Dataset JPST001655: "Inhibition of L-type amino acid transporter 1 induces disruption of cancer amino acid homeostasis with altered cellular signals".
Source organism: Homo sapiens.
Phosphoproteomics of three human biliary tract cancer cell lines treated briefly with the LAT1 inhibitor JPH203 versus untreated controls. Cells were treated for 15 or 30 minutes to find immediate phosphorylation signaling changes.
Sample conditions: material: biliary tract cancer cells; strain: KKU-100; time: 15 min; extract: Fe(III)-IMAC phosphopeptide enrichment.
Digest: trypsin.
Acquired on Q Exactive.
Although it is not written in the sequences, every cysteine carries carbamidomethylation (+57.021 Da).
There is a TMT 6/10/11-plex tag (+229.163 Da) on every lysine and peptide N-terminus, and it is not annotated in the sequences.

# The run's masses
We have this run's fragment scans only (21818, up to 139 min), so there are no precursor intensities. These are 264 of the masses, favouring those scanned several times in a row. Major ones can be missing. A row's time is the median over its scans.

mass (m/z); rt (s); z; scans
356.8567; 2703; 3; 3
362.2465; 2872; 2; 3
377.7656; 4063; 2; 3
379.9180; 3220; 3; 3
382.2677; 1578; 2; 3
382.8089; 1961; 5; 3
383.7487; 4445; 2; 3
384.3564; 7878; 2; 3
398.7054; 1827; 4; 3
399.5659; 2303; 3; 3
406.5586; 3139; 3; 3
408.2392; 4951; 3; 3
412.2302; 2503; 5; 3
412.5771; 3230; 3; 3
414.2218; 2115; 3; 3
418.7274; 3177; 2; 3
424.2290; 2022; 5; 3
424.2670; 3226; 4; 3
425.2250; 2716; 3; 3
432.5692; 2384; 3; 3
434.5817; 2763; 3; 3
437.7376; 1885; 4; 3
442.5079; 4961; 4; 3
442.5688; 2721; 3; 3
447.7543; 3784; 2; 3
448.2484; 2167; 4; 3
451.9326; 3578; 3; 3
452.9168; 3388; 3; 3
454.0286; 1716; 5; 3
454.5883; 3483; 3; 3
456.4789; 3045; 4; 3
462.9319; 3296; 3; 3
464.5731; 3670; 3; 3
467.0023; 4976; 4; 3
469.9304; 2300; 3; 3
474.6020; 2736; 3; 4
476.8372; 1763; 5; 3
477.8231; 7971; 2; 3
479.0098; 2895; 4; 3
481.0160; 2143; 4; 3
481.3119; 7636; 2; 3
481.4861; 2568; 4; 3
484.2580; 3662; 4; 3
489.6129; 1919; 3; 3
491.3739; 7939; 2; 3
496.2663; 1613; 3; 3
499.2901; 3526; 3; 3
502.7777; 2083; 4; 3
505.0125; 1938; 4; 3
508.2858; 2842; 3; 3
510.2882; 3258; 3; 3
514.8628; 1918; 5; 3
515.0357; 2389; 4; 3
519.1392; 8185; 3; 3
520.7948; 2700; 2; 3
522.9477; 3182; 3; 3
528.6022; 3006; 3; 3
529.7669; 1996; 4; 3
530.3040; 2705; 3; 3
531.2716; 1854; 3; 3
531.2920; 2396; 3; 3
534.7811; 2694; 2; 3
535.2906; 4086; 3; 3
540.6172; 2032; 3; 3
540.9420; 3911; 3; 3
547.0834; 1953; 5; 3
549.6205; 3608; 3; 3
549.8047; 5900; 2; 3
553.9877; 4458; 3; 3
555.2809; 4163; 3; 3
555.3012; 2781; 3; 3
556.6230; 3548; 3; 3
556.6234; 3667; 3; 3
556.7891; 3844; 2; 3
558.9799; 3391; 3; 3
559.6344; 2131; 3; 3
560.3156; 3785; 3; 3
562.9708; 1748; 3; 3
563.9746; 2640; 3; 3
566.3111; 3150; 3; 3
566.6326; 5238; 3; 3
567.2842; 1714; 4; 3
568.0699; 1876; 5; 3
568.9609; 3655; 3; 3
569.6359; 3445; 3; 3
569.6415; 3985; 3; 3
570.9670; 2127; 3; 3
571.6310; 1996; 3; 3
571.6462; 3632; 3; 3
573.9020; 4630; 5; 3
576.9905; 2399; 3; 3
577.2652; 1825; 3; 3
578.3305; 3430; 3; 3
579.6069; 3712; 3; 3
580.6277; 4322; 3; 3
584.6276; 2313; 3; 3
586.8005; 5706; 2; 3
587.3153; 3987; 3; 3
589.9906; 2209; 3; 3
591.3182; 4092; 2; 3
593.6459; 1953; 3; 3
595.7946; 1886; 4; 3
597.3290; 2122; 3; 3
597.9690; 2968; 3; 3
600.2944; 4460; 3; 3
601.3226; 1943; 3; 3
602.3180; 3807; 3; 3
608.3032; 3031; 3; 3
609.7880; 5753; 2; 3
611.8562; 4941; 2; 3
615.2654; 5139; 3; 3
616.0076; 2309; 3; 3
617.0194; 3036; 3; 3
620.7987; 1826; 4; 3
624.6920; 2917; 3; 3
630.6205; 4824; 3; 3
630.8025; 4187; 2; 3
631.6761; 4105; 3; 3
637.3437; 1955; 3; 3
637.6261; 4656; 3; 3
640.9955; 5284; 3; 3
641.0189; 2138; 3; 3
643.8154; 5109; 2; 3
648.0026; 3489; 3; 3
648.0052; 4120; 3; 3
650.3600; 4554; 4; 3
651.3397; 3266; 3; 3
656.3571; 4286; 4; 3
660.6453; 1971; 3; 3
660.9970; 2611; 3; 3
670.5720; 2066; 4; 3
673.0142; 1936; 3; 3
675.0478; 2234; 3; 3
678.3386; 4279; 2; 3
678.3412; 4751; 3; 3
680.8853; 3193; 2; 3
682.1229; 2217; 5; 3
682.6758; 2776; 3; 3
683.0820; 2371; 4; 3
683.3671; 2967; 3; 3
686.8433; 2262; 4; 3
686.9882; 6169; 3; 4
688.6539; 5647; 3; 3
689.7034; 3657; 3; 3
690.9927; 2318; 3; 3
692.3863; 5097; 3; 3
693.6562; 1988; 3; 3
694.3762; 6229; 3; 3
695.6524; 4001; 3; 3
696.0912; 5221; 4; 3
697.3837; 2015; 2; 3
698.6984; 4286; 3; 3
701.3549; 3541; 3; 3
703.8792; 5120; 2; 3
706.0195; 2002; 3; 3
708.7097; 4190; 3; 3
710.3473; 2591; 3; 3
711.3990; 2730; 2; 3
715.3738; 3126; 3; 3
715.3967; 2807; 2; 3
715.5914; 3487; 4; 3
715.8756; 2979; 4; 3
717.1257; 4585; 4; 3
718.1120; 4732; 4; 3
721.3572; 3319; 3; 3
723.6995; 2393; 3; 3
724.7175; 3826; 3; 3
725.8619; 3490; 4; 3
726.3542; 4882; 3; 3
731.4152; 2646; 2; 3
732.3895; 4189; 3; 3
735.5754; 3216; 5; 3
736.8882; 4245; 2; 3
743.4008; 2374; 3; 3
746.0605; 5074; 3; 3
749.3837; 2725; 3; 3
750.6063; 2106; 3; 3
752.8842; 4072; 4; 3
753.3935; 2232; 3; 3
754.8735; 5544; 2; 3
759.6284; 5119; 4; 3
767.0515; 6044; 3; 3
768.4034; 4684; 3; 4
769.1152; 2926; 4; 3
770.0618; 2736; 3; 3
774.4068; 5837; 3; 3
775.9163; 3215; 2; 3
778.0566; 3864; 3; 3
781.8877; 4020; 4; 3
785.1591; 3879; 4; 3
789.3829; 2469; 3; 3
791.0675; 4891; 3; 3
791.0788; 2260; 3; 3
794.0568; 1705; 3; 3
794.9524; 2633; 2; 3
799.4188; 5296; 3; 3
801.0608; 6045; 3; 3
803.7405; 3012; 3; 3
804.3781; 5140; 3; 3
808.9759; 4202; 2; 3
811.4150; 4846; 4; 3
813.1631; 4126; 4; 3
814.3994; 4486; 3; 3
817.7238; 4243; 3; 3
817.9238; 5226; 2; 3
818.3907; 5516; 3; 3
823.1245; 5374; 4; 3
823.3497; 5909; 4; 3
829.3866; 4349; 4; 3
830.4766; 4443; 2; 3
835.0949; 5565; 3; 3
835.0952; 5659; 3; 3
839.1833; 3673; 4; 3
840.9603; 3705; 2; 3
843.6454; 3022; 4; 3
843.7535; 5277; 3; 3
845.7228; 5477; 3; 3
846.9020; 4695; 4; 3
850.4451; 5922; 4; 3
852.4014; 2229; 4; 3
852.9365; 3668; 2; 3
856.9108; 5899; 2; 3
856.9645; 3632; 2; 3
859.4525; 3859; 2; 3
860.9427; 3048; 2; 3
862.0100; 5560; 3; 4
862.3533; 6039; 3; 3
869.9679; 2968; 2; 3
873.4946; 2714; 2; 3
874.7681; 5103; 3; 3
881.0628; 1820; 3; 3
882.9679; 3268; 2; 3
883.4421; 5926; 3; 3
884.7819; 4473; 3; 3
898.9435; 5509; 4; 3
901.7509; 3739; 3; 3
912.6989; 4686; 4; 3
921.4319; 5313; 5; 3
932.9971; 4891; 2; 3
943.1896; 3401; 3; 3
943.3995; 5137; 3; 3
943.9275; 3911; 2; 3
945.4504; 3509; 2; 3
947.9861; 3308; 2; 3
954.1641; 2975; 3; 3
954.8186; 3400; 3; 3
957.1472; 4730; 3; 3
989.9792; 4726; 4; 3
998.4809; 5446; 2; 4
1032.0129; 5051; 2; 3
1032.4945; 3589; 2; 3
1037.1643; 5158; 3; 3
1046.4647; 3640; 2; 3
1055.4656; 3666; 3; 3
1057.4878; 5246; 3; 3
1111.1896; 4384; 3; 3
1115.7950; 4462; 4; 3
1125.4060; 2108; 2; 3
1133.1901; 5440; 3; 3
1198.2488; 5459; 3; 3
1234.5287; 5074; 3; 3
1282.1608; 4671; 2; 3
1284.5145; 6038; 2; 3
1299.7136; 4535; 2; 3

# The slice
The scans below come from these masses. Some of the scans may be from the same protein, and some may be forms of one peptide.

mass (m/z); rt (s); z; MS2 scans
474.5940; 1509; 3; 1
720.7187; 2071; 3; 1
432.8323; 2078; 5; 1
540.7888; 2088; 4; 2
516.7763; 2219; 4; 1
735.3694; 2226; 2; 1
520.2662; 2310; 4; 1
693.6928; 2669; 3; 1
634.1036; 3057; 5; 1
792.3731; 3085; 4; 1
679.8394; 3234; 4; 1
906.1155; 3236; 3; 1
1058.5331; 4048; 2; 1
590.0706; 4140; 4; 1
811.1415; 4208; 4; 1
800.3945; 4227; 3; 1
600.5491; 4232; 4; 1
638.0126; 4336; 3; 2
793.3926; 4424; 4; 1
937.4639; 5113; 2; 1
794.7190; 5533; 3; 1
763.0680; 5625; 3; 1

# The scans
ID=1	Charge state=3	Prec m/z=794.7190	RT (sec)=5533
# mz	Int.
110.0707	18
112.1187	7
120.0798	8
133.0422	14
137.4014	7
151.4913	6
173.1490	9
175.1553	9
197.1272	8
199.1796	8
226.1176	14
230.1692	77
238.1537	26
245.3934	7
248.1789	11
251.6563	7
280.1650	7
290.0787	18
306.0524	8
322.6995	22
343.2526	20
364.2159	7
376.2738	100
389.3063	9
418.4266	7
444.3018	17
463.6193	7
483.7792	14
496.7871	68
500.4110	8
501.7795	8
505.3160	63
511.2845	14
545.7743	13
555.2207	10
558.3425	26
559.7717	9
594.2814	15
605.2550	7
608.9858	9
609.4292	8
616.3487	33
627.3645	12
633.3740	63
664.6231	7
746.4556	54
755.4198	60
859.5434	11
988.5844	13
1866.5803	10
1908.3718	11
Matched peaks: 133.0422 -> C(cam) immonium, 230.1692 -> tag ion, 290.0787 -> internal CE, 343.2526 -> b1, 376.2738 -> y1, 444.3018 -> b2, 505.3160 -> y2, 558.3425 -> b3, 616.3487 -> y3-17, 627.3645 -> b4-98, 633.3740 -> y3, 746.4556 -> y4, 755.4198 -> b5-98, 859.5434 -> y5, 988.5844 -> y6
First choice: LTNS(ph)QTS(ph)LCEILQEK
How sure: medium
Runners-up: LTNS(ph)QT(ph)SLCEILQEK, very low; LTNSQT(ph)S(ph)LCEILQEK, very low
The fragments leave the site open.

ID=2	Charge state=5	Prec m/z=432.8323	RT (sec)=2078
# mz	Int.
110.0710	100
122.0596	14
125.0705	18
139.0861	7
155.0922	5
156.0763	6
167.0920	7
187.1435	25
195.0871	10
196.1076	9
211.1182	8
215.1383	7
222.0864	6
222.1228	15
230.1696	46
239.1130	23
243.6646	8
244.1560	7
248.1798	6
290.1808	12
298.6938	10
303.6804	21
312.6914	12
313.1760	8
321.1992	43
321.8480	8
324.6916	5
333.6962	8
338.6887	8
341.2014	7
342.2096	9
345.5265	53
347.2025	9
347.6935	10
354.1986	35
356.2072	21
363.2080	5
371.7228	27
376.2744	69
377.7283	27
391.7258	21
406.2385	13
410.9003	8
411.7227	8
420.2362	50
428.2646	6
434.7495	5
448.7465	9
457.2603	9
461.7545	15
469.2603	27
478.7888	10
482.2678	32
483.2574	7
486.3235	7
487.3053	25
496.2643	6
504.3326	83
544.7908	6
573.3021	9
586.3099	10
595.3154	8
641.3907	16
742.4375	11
Matched peaks: 110.0710 -> H immonium, 187.1435 -> internal TI-28, 211.1182 -> internal TH-28, 215.1383 -> internal TI, 230.1696 -> tag ion, 239.1130 -> internal TH, 244.1560 -> y2-17^2+, 312.6914 -> b3^2+, 321.1992 -> y3^2+, 347.2025 -> b4-18^2+, 347.6935 -> b4-17^2+, 356.2072 -> b4^2+, 363.2080 -> y4-17^2+, 371.7228 -> y4^2+, 376.2744 -> y1, 391.7258 -> b5^2+, 411.7227 -> b6-17^2+, 420.2362 -> b6^2+, 428.2646 -> y5^2+, 461.7545 -> b7-98^2+, 478.7888 -> y6^2+, 486.3235 -> y2-18, 487.3053 -> y2-17, 504.3326 -> y2, 641.3907 -> y3, 742.4375 -> y4
First choice: RTHSAGT(ph)SPTITHQK
How sure: medium
Runners-up: RTHSAGTS(ph)PTITHQK, very low
The fragments leave the site open.

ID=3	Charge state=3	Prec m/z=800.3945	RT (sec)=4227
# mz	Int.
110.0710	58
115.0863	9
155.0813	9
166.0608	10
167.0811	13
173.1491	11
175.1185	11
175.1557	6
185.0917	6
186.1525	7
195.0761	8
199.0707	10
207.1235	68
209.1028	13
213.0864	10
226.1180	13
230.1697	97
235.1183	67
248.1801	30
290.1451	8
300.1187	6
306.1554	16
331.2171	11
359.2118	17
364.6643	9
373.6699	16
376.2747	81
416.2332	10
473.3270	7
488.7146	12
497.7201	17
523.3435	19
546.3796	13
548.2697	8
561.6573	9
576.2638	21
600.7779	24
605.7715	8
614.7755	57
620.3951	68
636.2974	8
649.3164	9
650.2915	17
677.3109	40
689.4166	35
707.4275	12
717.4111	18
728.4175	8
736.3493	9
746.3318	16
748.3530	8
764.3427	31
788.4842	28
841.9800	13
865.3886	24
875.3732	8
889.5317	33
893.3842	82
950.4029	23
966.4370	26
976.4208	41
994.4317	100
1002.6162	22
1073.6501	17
Matched peaks: 110.0710 -> H immonium, 207.1235 -> internal PH-28, 209.1028 -> internal HA, 230.1697 -> tag ion, 235.1183 -> internal PH, 306.1554 -> internal PHA, 331.2171 -> a1, 359.2118 -> b1, 376.2747 -> y1, 416.2332 -> b2, 523.3435 -> y2, 548.2697 -> a3, 576.2638 -> b3, 605.7715 -> b9-18^2+, 614.7755 -> b9^2+, 620.3951 -> y3, 649.3164 -> a4, 650.2915 -> b10^2+, 677.3109 -> b4, 689.4166 -> y4-98, 736.3493 -> a5, 746.3318 -> b5-18, 748.3530 -> b12-18^2+, 764.3427 -> b5, 788.4842 -> y5-98, 865.3886 -> a6, 875.3732 -> b6-18, 889.5317 -> y6-98, 893.3842 -> b6, 966.4370 -> a7, 976.4208 -> b7-18, 994.4317 -> b7, 1002.6162 -> y7-98, 1073.6501 -> y8-98
First choice: EGCTSETPHALTVS(ph)PFK
How sure: low
Runners-up: EGCTSETPHALT(ph)VSPFK, low
The fragments leave the site open.

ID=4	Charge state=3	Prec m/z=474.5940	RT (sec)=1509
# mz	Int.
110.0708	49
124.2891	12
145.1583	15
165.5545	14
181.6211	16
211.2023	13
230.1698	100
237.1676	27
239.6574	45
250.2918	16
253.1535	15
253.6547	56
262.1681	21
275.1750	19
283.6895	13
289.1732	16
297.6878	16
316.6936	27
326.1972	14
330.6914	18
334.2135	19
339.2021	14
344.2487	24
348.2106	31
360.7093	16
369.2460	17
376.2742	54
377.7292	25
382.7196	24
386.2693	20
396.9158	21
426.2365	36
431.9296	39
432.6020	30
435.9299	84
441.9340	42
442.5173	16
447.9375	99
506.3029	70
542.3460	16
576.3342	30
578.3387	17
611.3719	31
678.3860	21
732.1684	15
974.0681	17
Matched peaks: 110.0708 -> H immonium, 230.1698 -> tag ion, 237.1676 -> y2^2+, 253.6547 -> b2-17^2+, 262.1681 -> b2^2+, 289.1732 -> b3-17^2+, 297.6878 -> b3^2+, 339.2021 -> b4-18^2+, 348.2106 -> b4^2+, 376.2742 -> y1, 382.7196 -> b5-18^2+, 386.2693 -> b1, 426.2365 -> b6-98^2+, 441.9340 -> prec-98^3+, 506.3029 -> b2-17, 542.3460 -> y3-98, 678.3860 -> b4-17
First choice: RHATSS(ph)PK
How sure: medium
Runners-up: RHATS(ph)SPK, very low; RHAT(ph)SSPK, very low
The fragments leave the site open.

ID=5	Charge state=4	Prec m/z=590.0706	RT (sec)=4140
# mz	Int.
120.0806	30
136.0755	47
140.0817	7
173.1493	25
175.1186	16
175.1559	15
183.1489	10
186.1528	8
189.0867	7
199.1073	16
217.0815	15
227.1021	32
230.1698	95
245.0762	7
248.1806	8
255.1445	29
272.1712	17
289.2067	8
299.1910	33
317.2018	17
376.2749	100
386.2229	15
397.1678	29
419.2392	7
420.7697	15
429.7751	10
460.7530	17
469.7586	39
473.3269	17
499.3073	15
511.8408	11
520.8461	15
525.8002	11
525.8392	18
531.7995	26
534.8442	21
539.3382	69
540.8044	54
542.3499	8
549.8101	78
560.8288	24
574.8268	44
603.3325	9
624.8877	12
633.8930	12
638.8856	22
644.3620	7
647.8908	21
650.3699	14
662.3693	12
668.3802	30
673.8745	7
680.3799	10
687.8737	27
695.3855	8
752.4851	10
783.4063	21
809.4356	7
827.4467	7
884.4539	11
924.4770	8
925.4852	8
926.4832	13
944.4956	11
Matched peaks: 136.0755 -> Y immonium, 230.1698 -> tag ion, 376.2749 -> y1, 397.1678 -> b1, 420.7697 -> b4-98^2+, 460.7530 -> b4-18^2+, 469.7586 -> b4^2+, 525.8392 -> b6-98^2+, 539.3382 -> y2, 542.3499 -> internal PSK, 574.8268 -> b6^2+, 638.8856 -> b8-98^2+, 650.3699 -> y3-18, 668.3802 -> y3, 687.8737 -> b8^2+, 752.4851 -> internal PSKPL, 783.4063 -> y4, 884.4539 -> y5
First choice: S(ph)PSKPLPEVTDEYK
How sure: fairly high
Runners-up: SPS(ph)KPLPEVTDEYK, very low
The fragments leave the site open.

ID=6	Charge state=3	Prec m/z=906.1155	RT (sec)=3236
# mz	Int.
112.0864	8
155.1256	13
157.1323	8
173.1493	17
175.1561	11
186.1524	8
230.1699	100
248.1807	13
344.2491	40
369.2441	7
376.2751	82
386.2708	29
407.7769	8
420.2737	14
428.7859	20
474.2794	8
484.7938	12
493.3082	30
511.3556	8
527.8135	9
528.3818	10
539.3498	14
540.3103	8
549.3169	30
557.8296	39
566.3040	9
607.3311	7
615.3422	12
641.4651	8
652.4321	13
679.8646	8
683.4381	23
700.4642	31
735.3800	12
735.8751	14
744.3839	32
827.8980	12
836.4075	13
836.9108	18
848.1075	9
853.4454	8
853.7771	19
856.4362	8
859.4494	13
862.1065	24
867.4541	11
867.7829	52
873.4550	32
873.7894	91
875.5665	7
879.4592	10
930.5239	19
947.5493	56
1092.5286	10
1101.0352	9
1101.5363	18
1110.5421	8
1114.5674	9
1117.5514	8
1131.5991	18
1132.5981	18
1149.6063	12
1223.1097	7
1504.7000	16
Matched peaks: 112.0864 -> R-17 immonium, 230.1699 -> tag ion, 376.2751 -> y1, 386.2708 -> b1, 420.2737 -> y5-17^2+, 428.7859 -> y5^2+, 474.2794 -> b6^2+, 484.7938 -> y6-17^2+, 493.3082 -> y6^2+, 528.3818 -> a3, 539.3498 -> b3-17, 549.3169 -> y7-17^2+, 557.8296 -> y7^2+, 566.3040 -> b8-98^2+, 615.3422 -> y8^2+, 652.4321 -> b4-17, 679.8646 -> y9^2+, 683.4381 -> y4-17, 700.4642 -> y4, 735.3800 -> y10-18^2+, 735.8751 -> y10-17^2+, 744.3839 -> y10^2+, 836.4075 -> y12-98^2+, 836.9108 -> y12-98^2+ isotope, 873.4550 -> prec-98^3+, 873.7894 -> prec-98^3+ isotope, 930.5239 -> b6-17, 947.5493 -> b6, 1131.5991 -> b8-98, 1132.5981 -> b8-98 isotope, 1504.7000 -> b11-98
First choice: RGLLYDS(ph)DEEDEERPARK
How sure: high

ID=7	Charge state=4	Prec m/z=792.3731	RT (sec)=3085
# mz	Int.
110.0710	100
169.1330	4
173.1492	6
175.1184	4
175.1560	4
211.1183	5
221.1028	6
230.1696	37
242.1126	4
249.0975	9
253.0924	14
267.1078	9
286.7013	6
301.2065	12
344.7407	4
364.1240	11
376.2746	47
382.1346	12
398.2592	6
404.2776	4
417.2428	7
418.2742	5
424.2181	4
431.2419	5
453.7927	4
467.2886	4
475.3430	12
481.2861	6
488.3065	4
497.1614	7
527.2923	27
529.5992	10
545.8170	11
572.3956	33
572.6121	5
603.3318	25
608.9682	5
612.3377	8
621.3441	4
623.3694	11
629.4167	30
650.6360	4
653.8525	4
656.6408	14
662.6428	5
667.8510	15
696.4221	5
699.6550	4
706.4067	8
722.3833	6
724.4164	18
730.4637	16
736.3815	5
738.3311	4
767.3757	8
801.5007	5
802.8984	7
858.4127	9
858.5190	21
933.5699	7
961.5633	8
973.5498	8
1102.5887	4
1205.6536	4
Matched peaks: 110.0710 -> H immonium, 230.1696 -> tag ion, 249.0975 -> internal EH-18, 253.0924 -> internal HD, 267.1078 -> internal EH, 286.7013 -> y3^2+, 344.7407 -> b2^2+, 364.1240 -> internal DEH-18, 376.2746 -> y1, 382.1346 -> internal DEH, 418.2742 -> b3^2+, 453.7927 -> b4^2+, 475.3430 -> y2, 488.3065 -> b5-98^2+, 497.1614 -> internal DDEH, 545.8170 -> b6-98^2+, 572.3956 -> y3, 603.3318 -> b7-98^2+, 629.4167 -> y4, 667.8510 -> b8-98^2+, 730.4637 -> y5, 736.3815 -> b9-98^2+, 801.5007 -> y6, 858.4127 -> b11-98^2+, 858.5190 -> y7, 1205.6536 -> b7-98
First choice: TKFAS(ph)DDEHDEHDENGATGPVK
How sure: fairly high

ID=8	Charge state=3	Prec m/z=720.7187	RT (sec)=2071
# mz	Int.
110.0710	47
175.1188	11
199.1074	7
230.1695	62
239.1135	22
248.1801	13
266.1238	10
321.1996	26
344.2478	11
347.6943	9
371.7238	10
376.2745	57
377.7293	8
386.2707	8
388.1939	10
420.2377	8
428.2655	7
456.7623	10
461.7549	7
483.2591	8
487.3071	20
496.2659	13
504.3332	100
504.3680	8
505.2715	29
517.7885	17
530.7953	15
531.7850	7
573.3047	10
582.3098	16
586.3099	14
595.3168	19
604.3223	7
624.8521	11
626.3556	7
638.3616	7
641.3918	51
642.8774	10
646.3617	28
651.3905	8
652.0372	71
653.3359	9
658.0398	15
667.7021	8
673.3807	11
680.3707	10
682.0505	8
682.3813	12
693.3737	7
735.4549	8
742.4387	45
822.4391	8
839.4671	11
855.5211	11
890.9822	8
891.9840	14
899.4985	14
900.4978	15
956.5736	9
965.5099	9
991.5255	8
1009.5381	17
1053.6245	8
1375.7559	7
Matched peaks: 110.0710 -> H immonium, 199.1074 -> internal PT, 230.1695 -> tag ion, 239.1135 -> internal TH, 266.1238 -> internal HQ, 321.1996 -> y3^2+, 347.6943 -> b4-17^2+, 371.7238 -> y4^2+, 376.2745 -> y1, 386.2707 -> b1, 420.2377 -> b6^2+, 428.2655 -> y5^2+, 461.7549 -> b7-98^2+, 487.3071 -> y2-17, 504.3332 -> y2, 505.2715 -> b8-98^2+, 604.3223 -> b10-98^2+, 641.3918 -> y3, 742.4387 -> y4, 822.4391 -> b6-17, 839.4671 -> b6, 855.5211 -> y5, 956.5736 -> y6, 1009.5381 -> b8-98, 1053.6245 -> y7
First choice: RTHSAGT(ph)SPTITHQK
How sure: low
Runners-up: RTHSAGTS(ph)PTITHQK, low
The fragments leave the site open.

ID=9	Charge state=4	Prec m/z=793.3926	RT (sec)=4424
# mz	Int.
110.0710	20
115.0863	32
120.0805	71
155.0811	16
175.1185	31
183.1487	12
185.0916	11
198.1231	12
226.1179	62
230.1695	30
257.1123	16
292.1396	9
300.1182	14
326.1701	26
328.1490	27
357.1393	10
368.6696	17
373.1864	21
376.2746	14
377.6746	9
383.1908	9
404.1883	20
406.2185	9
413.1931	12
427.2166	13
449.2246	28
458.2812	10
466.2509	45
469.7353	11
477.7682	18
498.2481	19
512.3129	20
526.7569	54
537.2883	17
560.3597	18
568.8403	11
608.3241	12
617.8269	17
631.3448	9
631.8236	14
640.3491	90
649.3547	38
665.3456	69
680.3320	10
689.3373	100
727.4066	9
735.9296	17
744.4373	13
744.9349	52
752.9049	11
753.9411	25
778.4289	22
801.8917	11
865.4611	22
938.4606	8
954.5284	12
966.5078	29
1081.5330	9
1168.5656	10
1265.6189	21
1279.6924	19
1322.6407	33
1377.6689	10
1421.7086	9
Matched peaks: 110.0710 -> H immonium, 120.0805 -> F immonium, 155.0811 -> internal GP, 175.1185 -> y1, 185.0916 -> internal PS, 198.1231 -> internal PQ-28, 226.1179 -> internal PQ, 230.1695 -> tag ion, 292.1396 -> internal PGH, 300.1182 -> internal PSD, 326.1701 -> internal PLD, 357.1393 -> internal GPSD, 368.6696 -> b5-18^2+, 373.1864 -> internal PQF, 377.6746 -> b5^2+, 383.1908 -> internal GPLD, 404.1883 -> b6-18^2+, 413.1931 -> b6^2+, 449.2246 -> y4-17, 466.2509 -> y4, 469.7353 -> b7^2+, 477.7682 -> b9-98^2+, 498.2481 -> b8^2+, 512.3129 -> b3-98, 526.7569 -> b9^2+, 537.2883 -> y5, 608.3241 -> y6, 631.8236 -> b11^2+, 640.3491 -> b12-98^2+, 665.3456 -> y7, 680.3320 -> b12-18^2+, 689.3373 -> b12^2+, 727.4066 -> b6-98, 752.9049 -> b14-98^2+, 778.4289 -> y8, 801.8917 -> b14^2+, 865.4611 -> y9, 938.4606 -> b7, 954.5284 -> b9-98, 966.5078 -> y10, 1081.5330 -> y11, 1168.5656 -> y12, 1265.6189 -> y13, 1279.6924 -> b12-98, 1322.6407 -> y14, 1377.6689 -> b12, 1421.7086 -> y15
First choice: RGS(ph)GSALGGPLDPQFVGPSDTSLGAAPGHR
How sure: low
Runners-up: RGSGS(ph)ALGGPLDPQFVGPSDTSLGAAPGHR, low
The fragments leave the site open.

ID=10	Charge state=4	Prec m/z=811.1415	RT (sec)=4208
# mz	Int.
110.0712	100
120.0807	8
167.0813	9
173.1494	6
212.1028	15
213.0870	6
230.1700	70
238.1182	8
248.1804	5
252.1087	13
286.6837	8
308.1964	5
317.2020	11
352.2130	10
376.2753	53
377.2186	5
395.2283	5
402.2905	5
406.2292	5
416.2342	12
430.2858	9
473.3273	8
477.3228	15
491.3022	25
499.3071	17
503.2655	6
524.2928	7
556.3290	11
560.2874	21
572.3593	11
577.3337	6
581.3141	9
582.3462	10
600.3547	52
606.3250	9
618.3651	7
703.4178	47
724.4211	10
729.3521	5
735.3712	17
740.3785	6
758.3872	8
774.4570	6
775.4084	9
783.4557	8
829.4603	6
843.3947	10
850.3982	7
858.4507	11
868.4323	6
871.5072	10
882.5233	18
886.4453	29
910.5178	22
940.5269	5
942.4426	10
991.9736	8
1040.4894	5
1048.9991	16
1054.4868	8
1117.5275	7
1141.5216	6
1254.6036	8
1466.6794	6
Matched peaks: 110.0712 -> H immonium, 120.0807 -> F immonium, 212.1028 -> internal PN, 213.0870 -> internal PD, 230.1700 -> tag ion, 252.1087 -> internal HN, 317.2020 -> b1, 376.2753 -> y1, 402.2905 -> a2, 430.2858 -> b2, 491.3022 -> y2, 499.3071 -> b3-98, 524.2928 -> b8-98^2+, 581.3141 -> b9-98^2+, 600.3547 -> b4-98, 606.3250 -> y3, 735.3712 -> y4, 850.3982 -> y5, 910.5178 -> b7-98, 942.4426 -> y15^2+, 991.9736 -> y16^2+, 1040.4894 -> y17-17^2+, 1048.9991 -> y17^2+, 1054.4868 -> y7, 1117.5275 -> y18^2+, 1141.5216 -> y8, 1254.6036 -> y9, 1466.6794 -> y11
First choice: SLS(ph)TPNVHNVSSSRPDLSGFDEDDK
How sure: medium
Runners-up: SLST(ph)PNVHNVSSSRPDLSGFDEDDK, very low
The fragments leave the site open.

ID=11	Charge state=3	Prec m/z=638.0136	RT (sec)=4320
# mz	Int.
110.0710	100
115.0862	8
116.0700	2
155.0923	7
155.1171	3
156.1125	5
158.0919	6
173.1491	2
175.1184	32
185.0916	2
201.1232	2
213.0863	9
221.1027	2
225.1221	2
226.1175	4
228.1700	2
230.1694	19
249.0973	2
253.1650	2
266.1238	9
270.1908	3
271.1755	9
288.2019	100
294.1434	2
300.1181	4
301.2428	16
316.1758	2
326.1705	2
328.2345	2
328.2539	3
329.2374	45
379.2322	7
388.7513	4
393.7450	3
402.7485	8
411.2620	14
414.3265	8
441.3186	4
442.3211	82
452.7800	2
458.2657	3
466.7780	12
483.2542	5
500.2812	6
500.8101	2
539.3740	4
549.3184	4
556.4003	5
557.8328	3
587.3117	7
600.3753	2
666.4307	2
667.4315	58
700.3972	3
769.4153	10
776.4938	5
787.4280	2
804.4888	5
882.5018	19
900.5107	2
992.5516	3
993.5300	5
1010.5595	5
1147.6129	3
Matched peaks: 110.0710 -> H immonium, 158.0919 -> y1-17, 175.1184 -> y1, 185.0916 -> internal SP, 201.1232 -> internal IS, 213.0863 -> internal PD, 226.1175 -> internal PQ, 230.1694 -> tag ion, 266.1238 -> internal QH, 270.1908 -> y2-18, 271.1755 -> y2-17, 288.2019 -> y2, 300.1181 -> internal SPD, 301.2428 -> a1, 326.1705 -> internal PDI, 329.2374 -> b1, 393.7450 -> b5-18^2+, 402.7485 -> b5^2+, 414.3265 -> a2, 442.3211 -> b2, 458.2657 -> b6-17^2+, 466.7780 -> b6^2+, 483.2542 -> y4-17, 500.2812 -> y4, 539.3740 -> b3, 557.8328 -> b8-98^2+, 587.3117 -> y5, 667.4315 -> b4, 700.3972 -> y6, 769.4153 -> y7-98, 776.4938 -> a5, 804.4888 -> b5, 882.5018 -> y8-98, 1010.5595 -> y9-98, 1147.6129 -> y10-98
First choice: VIPQHQLS(ph)ISPDIR
How sure: high

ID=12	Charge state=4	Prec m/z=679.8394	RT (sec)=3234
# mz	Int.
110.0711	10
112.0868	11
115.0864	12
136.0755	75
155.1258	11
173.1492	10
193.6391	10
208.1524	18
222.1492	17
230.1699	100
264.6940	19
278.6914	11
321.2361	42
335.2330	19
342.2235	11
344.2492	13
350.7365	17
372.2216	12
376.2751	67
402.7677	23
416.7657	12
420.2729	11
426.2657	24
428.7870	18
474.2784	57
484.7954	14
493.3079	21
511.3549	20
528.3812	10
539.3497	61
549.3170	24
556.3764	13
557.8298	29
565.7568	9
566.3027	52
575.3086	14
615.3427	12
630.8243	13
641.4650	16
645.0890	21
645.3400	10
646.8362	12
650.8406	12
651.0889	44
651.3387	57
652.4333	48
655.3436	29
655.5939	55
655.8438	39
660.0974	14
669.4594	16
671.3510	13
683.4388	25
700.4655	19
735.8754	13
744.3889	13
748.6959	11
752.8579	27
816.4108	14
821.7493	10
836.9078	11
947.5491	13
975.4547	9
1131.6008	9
The same neutral mass as scan 6, in a different charge state and at about the same time. Shared peaks include that scan's b6^2+, y1, y4, y5^2+, y6^2+, y7^2+, y8^2+ and y10^2+.
Matched peaks: 112.0868 -> R-17 immonium, 136.0755 -> Y immonium, 193.6391 -> b1^2+, 222.1492 -> b2^2+, 230.1699 -> tag ion, 278.6914 -> b3^2+, 335.2330 -> b4^2+, 342.2235 -> y4-17^2+, 350.7365 -> y4^2+, 372.2216 -> y7^3+, 376.2751 -> y1, 416.7657 -> b5^2+, 420.2729 -> y5-17^2+, 426.2657 -> b2-17, 428.7870 -> y5^2+, 474.2784 -> b6^2+, 484.7954 -> y6-17^2+, 493.3079 -> y6^2+, 528.3812 -> a3, 539.3497 -> b3-17, 549.3170 -> y7-17^2+, 556.3764 -> b3, 557.8298 -> y7^2+, 566.3027 -> b8-98^2+, 615.3427 -> y8^2+, 630.8243 -> b9-98^2+, 641.4650 -> a4, 652.4333 -> b4-17, 655.3436 -> prec-98^4+, 655.5939 -> prec-98^4+ isotope, 655.8438 -> prec-98^4+ 2nd isotope, 669.4594 -> b4, 671.3510 -> y9-17^2+, 683.4388 -> y4-17, 700.4655 -> y4, 735.8754 -> y10-17^2+, 744.3889 -> y10^2+, 752.8579 -> b11-98^2+, 947.5491 -> b6, 975.4547 -> y14-98^2+, 1131.6008 -> b8-98
First choice: RGLLYDS(ph)DEEDEERPARK
How sure: high

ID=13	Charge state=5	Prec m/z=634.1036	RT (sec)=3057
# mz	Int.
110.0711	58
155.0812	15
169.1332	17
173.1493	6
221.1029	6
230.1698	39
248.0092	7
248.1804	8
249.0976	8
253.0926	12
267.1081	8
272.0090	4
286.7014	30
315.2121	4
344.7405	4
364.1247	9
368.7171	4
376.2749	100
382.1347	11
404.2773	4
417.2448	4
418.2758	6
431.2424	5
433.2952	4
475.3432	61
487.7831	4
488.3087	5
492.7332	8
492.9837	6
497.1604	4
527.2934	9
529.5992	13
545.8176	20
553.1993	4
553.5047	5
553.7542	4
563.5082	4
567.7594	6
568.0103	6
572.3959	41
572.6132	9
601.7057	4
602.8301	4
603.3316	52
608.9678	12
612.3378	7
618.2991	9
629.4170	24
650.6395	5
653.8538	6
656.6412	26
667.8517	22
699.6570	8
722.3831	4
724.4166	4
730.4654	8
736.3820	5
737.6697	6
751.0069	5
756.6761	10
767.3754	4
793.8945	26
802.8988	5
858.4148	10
Same neutral mass as scan 7, in a different charge state and at about the same time. Shared peaks include scan 7's b2^2+, b3^2+, y1, y2, y3, y3^2+, y4 and y5.
Matched peaks: 110.0711 -> H immonium, 155.0812 -> internal GP, 230.1698 -> tag ion, 249.0976 -> internal EH-18, 253.0926 -> internal HD, 267.1081 -> internal EH, 286.7014 -> y3^2+, 315.2121 -> y4^2+, 344.7405 -> b2^2+, 364.1247 -> internal DEH-18, 376.2749 -> y1, 382.1347 -> internal DEH, 418.2758 -> b3^2+, 475.3432 -> y2, 488.3087 -> b5-98^2+, 497.1604 -> internal DDEH, 545.8176 -> b6-98^2+, 572.3959 -> y3, 603.3316 -> b7-98^2+, 629.4170 -> y4, 667.8517 -> b8-98^2+, 730.4654 -> y5, 736.3820 -> b9-98^2+, 793.8945 -> b10-98^2+, 858.4148 -> b11-98^2+
First choice: TKFAS(ph)DDEHDEHDENGATGPVK
How sure: fairly high

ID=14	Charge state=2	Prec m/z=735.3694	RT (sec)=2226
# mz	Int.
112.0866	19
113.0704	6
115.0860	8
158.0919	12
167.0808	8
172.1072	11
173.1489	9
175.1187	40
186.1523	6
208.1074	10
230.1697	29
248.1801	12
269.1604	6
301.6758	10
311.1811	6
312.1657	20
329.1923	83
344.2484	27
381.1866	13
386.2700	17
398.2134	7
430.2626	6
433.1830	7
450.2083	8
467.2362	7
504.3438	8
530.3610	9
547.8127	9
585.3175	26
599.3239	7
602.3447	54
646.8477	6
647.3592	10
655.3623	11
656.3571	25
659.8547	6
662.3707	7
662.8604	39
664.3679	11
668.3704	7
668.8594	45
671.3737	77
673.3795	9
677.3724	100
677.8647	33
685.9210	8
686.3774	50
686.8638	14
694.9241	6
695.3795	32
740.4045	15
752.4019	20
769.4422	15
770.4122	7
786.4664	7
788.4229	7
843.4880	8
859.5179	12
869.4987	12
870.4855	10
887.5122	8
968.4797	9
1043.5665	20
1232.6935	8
Matched peaks: 112.0866 -> R-17 immonium, 158.0919 -> y1-17, 175.1187 -> y1, 230.1697 -> tag ion, 311.1811 -> y3-18, 312.1657 -> y3-17, 329.1923 -> y3, 386.2700 -> b1, 398.2134 -> y4-98, 585.3175 -> b3-17, 599.3239 -> b10-98^2+, 602.3447 -> b3, 656.3571 -> b4-17, 673.3795 -> b4, 686.3774 -> prec-98^2+, 769.4422 -> b5-17, 770.4122 -> y8-98, 786.4664 -> b5, 859.5179 -> a6, 869.4987 -> b6-18, 870.4855 -> b6-17, 887.5122 -> b6, 1043.5665 -> b8-98
First choice: RTDALTSS(ph)PGR
How sure: high

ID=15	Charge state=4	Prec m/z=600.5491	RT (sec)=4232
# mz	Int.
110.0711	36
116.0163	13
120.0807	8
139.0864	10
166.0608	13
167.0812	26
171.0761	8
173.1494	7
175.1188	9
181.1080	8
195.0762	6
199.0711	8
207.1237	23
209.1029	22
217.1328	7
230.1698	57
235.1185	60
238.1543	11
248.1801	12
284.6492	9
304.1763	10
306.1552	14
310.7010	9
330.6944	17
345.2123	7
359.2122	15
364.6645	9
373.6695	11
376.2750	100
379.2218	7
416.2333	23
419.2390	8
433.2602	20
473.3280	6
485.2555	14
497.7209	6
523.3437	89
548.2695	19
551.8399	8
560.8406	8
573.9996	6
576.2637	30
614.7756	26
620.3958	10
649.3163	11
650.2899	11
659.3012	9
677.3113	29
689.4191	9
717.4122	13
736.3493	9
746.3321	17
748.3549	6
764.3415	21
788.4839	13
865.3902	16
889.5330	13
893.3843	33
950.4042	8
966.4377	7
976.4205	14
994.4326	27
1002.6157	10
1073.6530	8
Matched peaks: 110.0711 -> H immonium, 120.0807 -> F immonium, 181.1080 -> internal HA-28, 207.1237 -> internal PH-28, 209.1029 -> internal HA, 230.1698 -> tag ion, 235.1185 -> internal PH, 306.1552 -> internal PHA, 310.7010 -> y3^2+, 345.2123 -> y4-98^2+, 359.2122 -> b1, 376.2750 -> y1, 416.2333 -> b2, 419.2390 -> internal PHAL, 485.2555 -> y6-18^2+, 523.3437 -> y2, 548.2695 -> a3, 576.2637 -> b3, 614.7756 -> b9^2+, 620.3958 -> y3, 649.3163 -> a4, 650.2899 -> b10^2+, 659.3012 -> b4-18, 677.3113 -> b4, 689.4191 -> y4-98, 736.3493 -> a5, 746.3321 -> b5-18, 748.3549 -> b12-18^2+, 764.3415 -> b5, 788.4839 -> y5-98, 865.3902 -> a6, 889.5330 -> y6-98, 893.3843 -> b6, 966.4377 -> a7, 976.4205 -> b7-18, 994.4326 -> b7, 1002.6157 -> y7-98, 1073.6530 -> y8-98
First choice: EGCTSETPHALTVS(ph)PFK
How sure: high

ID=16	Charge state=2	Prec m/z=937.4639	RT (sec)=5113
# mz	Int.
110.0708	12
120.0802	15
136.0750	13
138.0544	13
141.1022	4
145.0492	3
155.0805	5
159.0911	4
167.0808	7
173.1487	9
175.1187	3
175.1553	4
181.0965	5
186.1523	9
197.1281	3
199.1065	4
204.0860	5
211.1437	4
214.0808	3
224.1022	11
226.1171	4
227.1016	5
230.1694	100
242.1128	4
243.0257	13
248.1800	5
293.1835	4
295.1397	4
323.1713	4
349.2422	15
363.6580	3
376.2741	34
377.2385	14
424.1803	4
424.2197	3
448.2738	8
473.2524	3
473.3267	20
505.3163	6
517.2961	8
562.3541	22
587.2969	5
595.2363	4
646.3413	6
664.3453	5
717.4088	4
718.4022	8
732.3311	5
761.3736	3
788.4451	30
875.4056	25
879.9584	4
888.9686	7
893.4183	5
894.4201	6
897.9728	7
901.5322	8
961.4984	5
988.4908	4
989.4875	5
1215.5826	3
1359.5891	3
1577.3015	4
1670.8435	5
Matched peaks: 120.0802 -> F immonium, 159.0911 -> W immonium, 230.1694 -> tag ion, 349.2422 -> a1, 376.2741 -> y1, 377.2385 -> b1, 448.2738 -> b2, 517.2961 -> b3-98, 562.3541 -> y2, 646.3413 -> b4-98, 788.4451 -> y4, 875.4056 -> b6-98, 901.5322 -> y5, 988.4908 -> b7-98
First choice: FAS(ph)ENDLPEWK
How sure: high

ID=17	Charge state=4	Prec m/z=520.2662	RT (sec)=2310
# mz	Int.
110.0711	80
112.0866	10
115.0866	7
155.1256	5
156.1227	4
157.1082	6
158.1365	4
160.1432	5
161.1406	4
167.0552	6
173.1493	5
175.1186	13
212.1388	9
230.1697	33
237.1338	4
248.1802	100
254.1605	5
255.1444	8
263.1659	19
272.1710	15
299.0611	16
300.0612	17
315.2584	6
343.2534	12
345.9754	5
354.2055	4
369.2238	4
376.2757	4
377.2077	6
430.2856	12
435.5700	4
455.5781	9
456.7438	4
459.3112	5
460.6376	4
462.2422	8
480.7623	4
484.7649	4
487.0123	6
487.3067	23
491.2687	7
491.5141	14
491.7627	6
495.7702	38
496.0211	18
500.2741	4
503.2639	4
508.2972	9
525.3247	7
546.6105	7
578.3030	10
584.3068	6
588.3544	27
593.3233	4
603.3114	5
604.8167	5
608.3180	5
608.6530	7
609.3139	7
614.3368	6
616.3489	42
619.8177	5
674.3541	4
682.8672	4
Matched peaks: nothing assigned
First choice: none found

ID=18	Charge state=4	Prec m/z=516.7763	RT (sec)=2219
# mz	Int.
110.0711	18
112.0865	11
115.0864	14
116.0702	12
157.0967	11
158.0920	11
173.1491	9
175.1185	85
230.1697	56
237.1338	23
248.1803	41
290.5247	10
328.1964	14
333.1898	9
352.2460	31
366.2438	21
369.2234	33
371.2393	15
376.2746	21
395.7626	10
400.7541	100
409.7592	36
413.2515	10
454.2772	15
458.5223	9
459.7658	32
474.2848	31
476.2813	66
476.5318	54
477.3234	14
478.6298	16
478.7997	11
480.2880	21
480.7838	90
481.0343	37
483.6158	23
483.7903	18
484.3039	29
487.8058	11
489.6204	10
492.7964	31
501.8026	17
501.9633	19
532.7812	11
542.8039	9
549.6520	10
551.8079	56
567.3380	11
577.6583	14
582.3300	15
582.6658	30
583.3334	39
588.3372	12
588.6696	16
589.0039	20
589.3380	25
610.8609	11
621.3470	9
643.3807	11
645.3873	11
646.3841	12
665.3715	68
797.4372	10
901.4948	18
Matched peaks: 112.0865 -> R-17 immonium, 158.0920 -> y1-17, 175.1185 -> y1, 230.1697 -> tag ion, 366.2438 -> b3^2+, 371.2393 -> y3, 400.7541 -> b4-98^2+, 454.2772 -> y4-64, 492.7964 -> b6-98^2+, 532.7812 -> b6-18^2+, 665.3715 -> y6-64
First choice: GSKS(ph)PSPRPNM(ox)PVR
How sure: low
Runners-up: GSKSPS(ph)PRPNM(ox)PVR, low
The fragments leave the site open.

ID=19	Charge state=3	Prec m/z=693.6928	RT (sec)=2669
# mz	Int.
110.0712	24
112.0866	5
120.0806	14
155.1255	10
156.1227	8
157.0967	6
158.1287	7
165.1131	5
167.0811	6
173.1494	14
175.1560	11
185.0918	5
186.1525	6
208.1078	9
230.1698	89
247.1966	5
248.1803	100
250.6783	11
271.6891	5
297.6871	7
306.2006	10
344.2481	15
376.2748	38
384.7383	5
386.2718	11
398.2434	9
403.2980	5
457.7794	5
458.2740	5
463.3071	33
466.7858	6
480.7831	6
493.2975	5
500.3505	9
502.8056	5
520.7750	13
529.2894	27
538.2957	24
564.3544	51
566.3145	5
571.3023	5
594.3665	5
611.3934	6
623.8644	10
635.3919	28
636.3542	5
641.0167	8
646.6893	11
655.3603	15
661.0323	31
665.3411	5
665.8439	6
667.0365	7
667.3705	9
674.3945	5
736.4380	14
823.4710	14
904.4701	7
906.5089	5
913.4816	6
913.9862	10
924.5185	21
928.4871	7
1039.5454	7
Matched peaks: 112.0866 -> R-17 immonium, 120.0806 -> F immonium, 230.1698 -> tag ion, 271.6891 -> b2^2+, 306.2006 -> b3-98^2+, 376.2748 -> y1, 386.2718 -> b1, 398.2434 -> b5-98^2+, 463.3071 -> y2, 529.2894 -> b7-98^2+, 564.3544 -> y3, 611.3934 -> b3-98, 635.3919 -> y4, 661.0323 -> prec-98^3+, 736.4380 -> y5, 823.4710 -> y6, 906.5089 -> y7-18, 924.5185 -> y7, 1039.5454 -> y8
First choice: RRS(ph)PSFDTSTATSK
How sure: high

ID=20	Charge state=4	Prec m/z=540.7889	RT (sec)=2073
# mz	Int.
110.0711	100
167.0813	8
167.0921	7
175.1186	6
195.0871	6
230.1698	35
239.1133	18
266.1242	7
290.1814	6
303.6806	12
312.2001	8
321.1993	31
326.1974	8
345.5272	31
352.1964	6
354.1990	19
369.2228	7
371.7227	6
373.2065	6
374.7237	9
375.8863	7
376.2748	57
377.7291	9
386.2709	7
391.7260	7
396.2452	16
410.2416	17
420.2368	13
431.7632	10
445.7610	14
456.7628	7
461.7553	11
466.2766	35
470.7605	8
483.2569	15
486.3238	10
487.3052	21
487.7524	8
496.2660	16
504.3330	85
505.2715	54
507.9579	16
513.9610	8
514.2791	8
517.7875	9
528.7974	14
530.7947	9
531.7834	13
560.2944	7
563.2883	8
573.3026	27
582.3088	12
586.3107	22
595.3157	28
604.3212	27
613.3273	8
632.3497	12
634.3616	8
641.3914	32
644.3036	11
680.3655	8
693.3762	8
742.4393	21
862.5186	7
Matched peaks: 110.0711 -> H immonium, 230.1698 -> tag ion, 239.1133 -> internal TH, 266.1242 -> internal HQ, 321.1993 -> y3^2+, 352.1964 -> internal ITH, 371.7227 -> y4^2+, 376.2748 -> y1, 386.2709 -> b1, 391.7260 -> b5^2+, 420.2368 -> b6^2+, 461.7553 -> b7-18^2+, 470.7605 -> b7^2+, 486.3238 -> y2-18, 487.3052 -> y2-17, 504.3330 -> y2, 505.2715 -> b8-98^2+, 604.3212 -> b10-98^2+, 641.3914 -> y3, 644.3036 -> b10-18^2+, 742.4393 -> y4
First choice: RTHSAGTS(ph)PTITHQK
How sure: medium
Runners-up: RTHSAGT(ph)SPTITHQK, very low; RTHSAGTSPT(ph)ITHQK, very low
The fragments leave the site open.

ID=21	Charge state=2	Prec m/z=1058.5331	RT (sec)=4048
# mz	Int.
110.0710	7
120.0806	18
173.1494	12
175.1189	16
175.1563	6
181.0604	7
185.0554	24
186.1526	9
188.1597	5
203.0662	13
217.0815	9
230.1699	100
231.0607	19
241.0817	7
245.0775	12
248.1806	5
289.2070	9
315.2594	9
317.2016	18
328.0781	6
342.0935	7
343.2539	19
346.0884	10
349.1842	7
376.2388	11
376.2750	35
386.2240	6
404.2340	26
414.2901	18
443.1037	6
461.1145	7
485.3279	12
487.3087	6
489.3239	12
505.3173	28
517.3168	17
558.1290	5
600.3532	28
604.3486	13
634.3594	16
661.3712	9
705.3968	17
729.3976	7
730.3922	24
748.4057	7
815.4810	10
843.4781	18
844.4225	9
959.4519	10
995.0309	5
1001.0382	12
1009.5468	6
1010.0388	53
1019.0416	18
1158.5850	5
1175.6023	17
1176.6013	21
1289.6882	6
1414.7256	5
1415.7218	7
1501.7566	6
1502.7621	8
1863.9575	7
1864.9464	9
Matched peaks: 175.1189 -> y1, 230.1699 -> tag ion, 289.2070 -> a1, 317.2016 -> b1, 349.1842 -> y3, 376.2388 -> a2, 386.2240 -> b2-18, 404.2340 -> b2, 489.3239 -> a3, 517.3168 -> b3, 604.3486 -> b4, 661.3712 -> b5, 730.3922 -> b6-98, 843.4781 -> b7-98, 1009.5468 -> prec-98^2+, 1158.5850 -> y12-17, 1175.6023 -> y12, 1176.6013 -> y12 isotope, 1414.7256 -> y15-98, 1415.7218 -> y15-98 isotope, 1501.7566 -> y16-98, 1502.7621 -> y16-98 isotope
First choice: SSISGS(ph)LPSSGSLQAVSSR
How sure: fairly high

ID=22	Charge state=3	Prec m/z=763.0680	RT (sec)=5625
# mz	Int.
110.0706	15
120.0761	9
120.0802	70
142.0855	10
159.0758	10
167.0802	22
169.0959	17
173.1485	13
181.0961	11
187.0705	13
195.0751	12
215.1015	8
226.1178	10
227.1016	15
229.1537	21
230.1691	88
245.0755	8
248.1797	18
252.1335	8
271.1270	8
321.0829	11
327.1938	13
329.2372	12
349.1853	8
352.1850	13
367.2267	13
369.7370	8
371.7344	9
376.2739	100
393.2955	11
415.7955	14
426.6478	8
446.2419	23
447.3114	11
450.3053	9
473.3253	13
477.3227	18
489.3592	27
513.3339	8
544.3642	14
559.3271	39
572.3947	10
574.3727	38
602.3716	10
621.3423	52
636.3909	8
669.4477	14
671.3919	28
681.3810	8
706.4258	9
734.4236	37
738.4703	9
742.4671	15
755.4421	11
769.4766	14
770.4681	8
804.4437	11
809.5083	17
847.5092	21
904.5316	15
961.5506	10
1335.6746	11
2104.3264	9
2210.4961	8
Matched peaks: 230.1691 -> tag ion, 329.2372 -> b1, 371.7344 -> y5-98^2+, 376.2739 -> y1, 477.3227 -> y2, 574.3727 -> y3, 621.3423 -> b3, 706.4258 -> a4, 734.4236 -> b4, 742.4671 -> y5-98, 847.5092 -> b5, 904.5316 -> b6, 961.5506 -> b7
First choice: VYELLGGEEDIVS(ph)PTK
How sure: high

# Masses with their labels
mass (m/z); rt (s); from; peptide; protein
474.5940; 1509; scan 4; RHATSS(ph)PK (site uncertain); ADCY9
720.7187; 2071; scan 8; RTHSAGT(ph)SPTITHQK (site uncertain); IRS1
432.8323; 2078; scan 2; RTHSAGT(ph)SPTITHQK (site uncertain); IRS1
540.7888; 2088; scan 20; RTHSAGTS(ph)PTITHQK (site uncertain); IRS1
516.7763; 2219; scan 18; GSKS(ph)PSPRPNM(ox)PVR (site uncertain); YTHDC2
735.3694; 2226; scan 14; RTDALTSS(ph)PGR; MCM2
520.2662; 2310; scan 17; unassigned; -
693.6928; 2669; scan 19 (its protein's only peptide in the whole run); RRS(ph)PSFDTSTATSK; DISP2 (rests on one peptide)
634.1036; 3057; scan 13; TKFAS(ph)DDEHDEHDENGATGPVK; SSB
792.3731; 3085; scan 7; TKFAS(ph)DDEHDEHDENGATGPVK; SSB
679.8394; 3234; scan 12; RGLLYDS(ph)DEEDEERPARK; MCM2
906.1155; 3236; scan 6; RGLLYDS(ph)DEEDEERPARK; MCM2
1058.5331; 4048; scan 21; SSISGS(ph)LPSSGSLQAVSSR; RAB11FIP5
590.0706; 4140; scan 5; S(ph)PSKPLPEVTDEYK (site uncertain); SSB
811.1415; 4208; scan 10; SLS(ph)TPNVHNVSSSRPDLSGFDEDDK (site uncertain); KIF13A
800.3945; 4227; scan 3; EGCTSETPHALTVS(ph)PFK (site uncertain); KIF13A
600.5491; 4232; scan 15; EGCTSETPHALTVS(ph)PFK; KIF13A
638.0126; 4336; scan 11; VIPQHQLS(ph)ISPDIR; ADCY9
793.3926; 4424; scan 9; RGS(ph)GSALGGPLDPQFVGPSDTSLGAAPGHR (site uncertain); FGD1
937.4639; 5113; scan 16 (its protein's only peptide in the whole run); FAS(ph)ENDLPEWK; RANBP1 (rests on one peptide)
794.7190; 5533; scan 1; LTNS(ph)QTS(ph)LCEILQEK (site uncertain); ADCY9
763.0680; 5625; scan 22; VYELLGGEEDIVS(ph)PTK; FGD1

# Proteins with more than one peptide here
- Scans 1, 4 and 11: 3 peptides of Adenylate cyclase type 9 (ADCY9, O60503). These scans cover residues 360-367, 685-699 and 1250-1263 of its 1353 residues.
- Scans 3, 10 and 15: 2 peptides of Kinesin-like protein KIF13A (KIF13A, Q9H1H9). These scans cover residues 1382-1406 and 1441-1457 of its 1805 residues.
- Scans 5, 7 and 13: 2 peptides of Lupus La protein (SSB, P05455). These scans cover residues 92-105 and 362-383 of its 408 residues.
- Scans 6, 12 and 14: 2 peptides of DNA replication licensing factor MCM2 (MCM2, P49736). These scans cover residues 34-44 and 133-150 of its 904 residues.
- Scans 9 and 22: 2 peptides of FYVE, RhoGEF and PH domain-containing protein 1 (FGD1, P98174). These scans cover residues 46-75 and 574-589 of its 961 residues.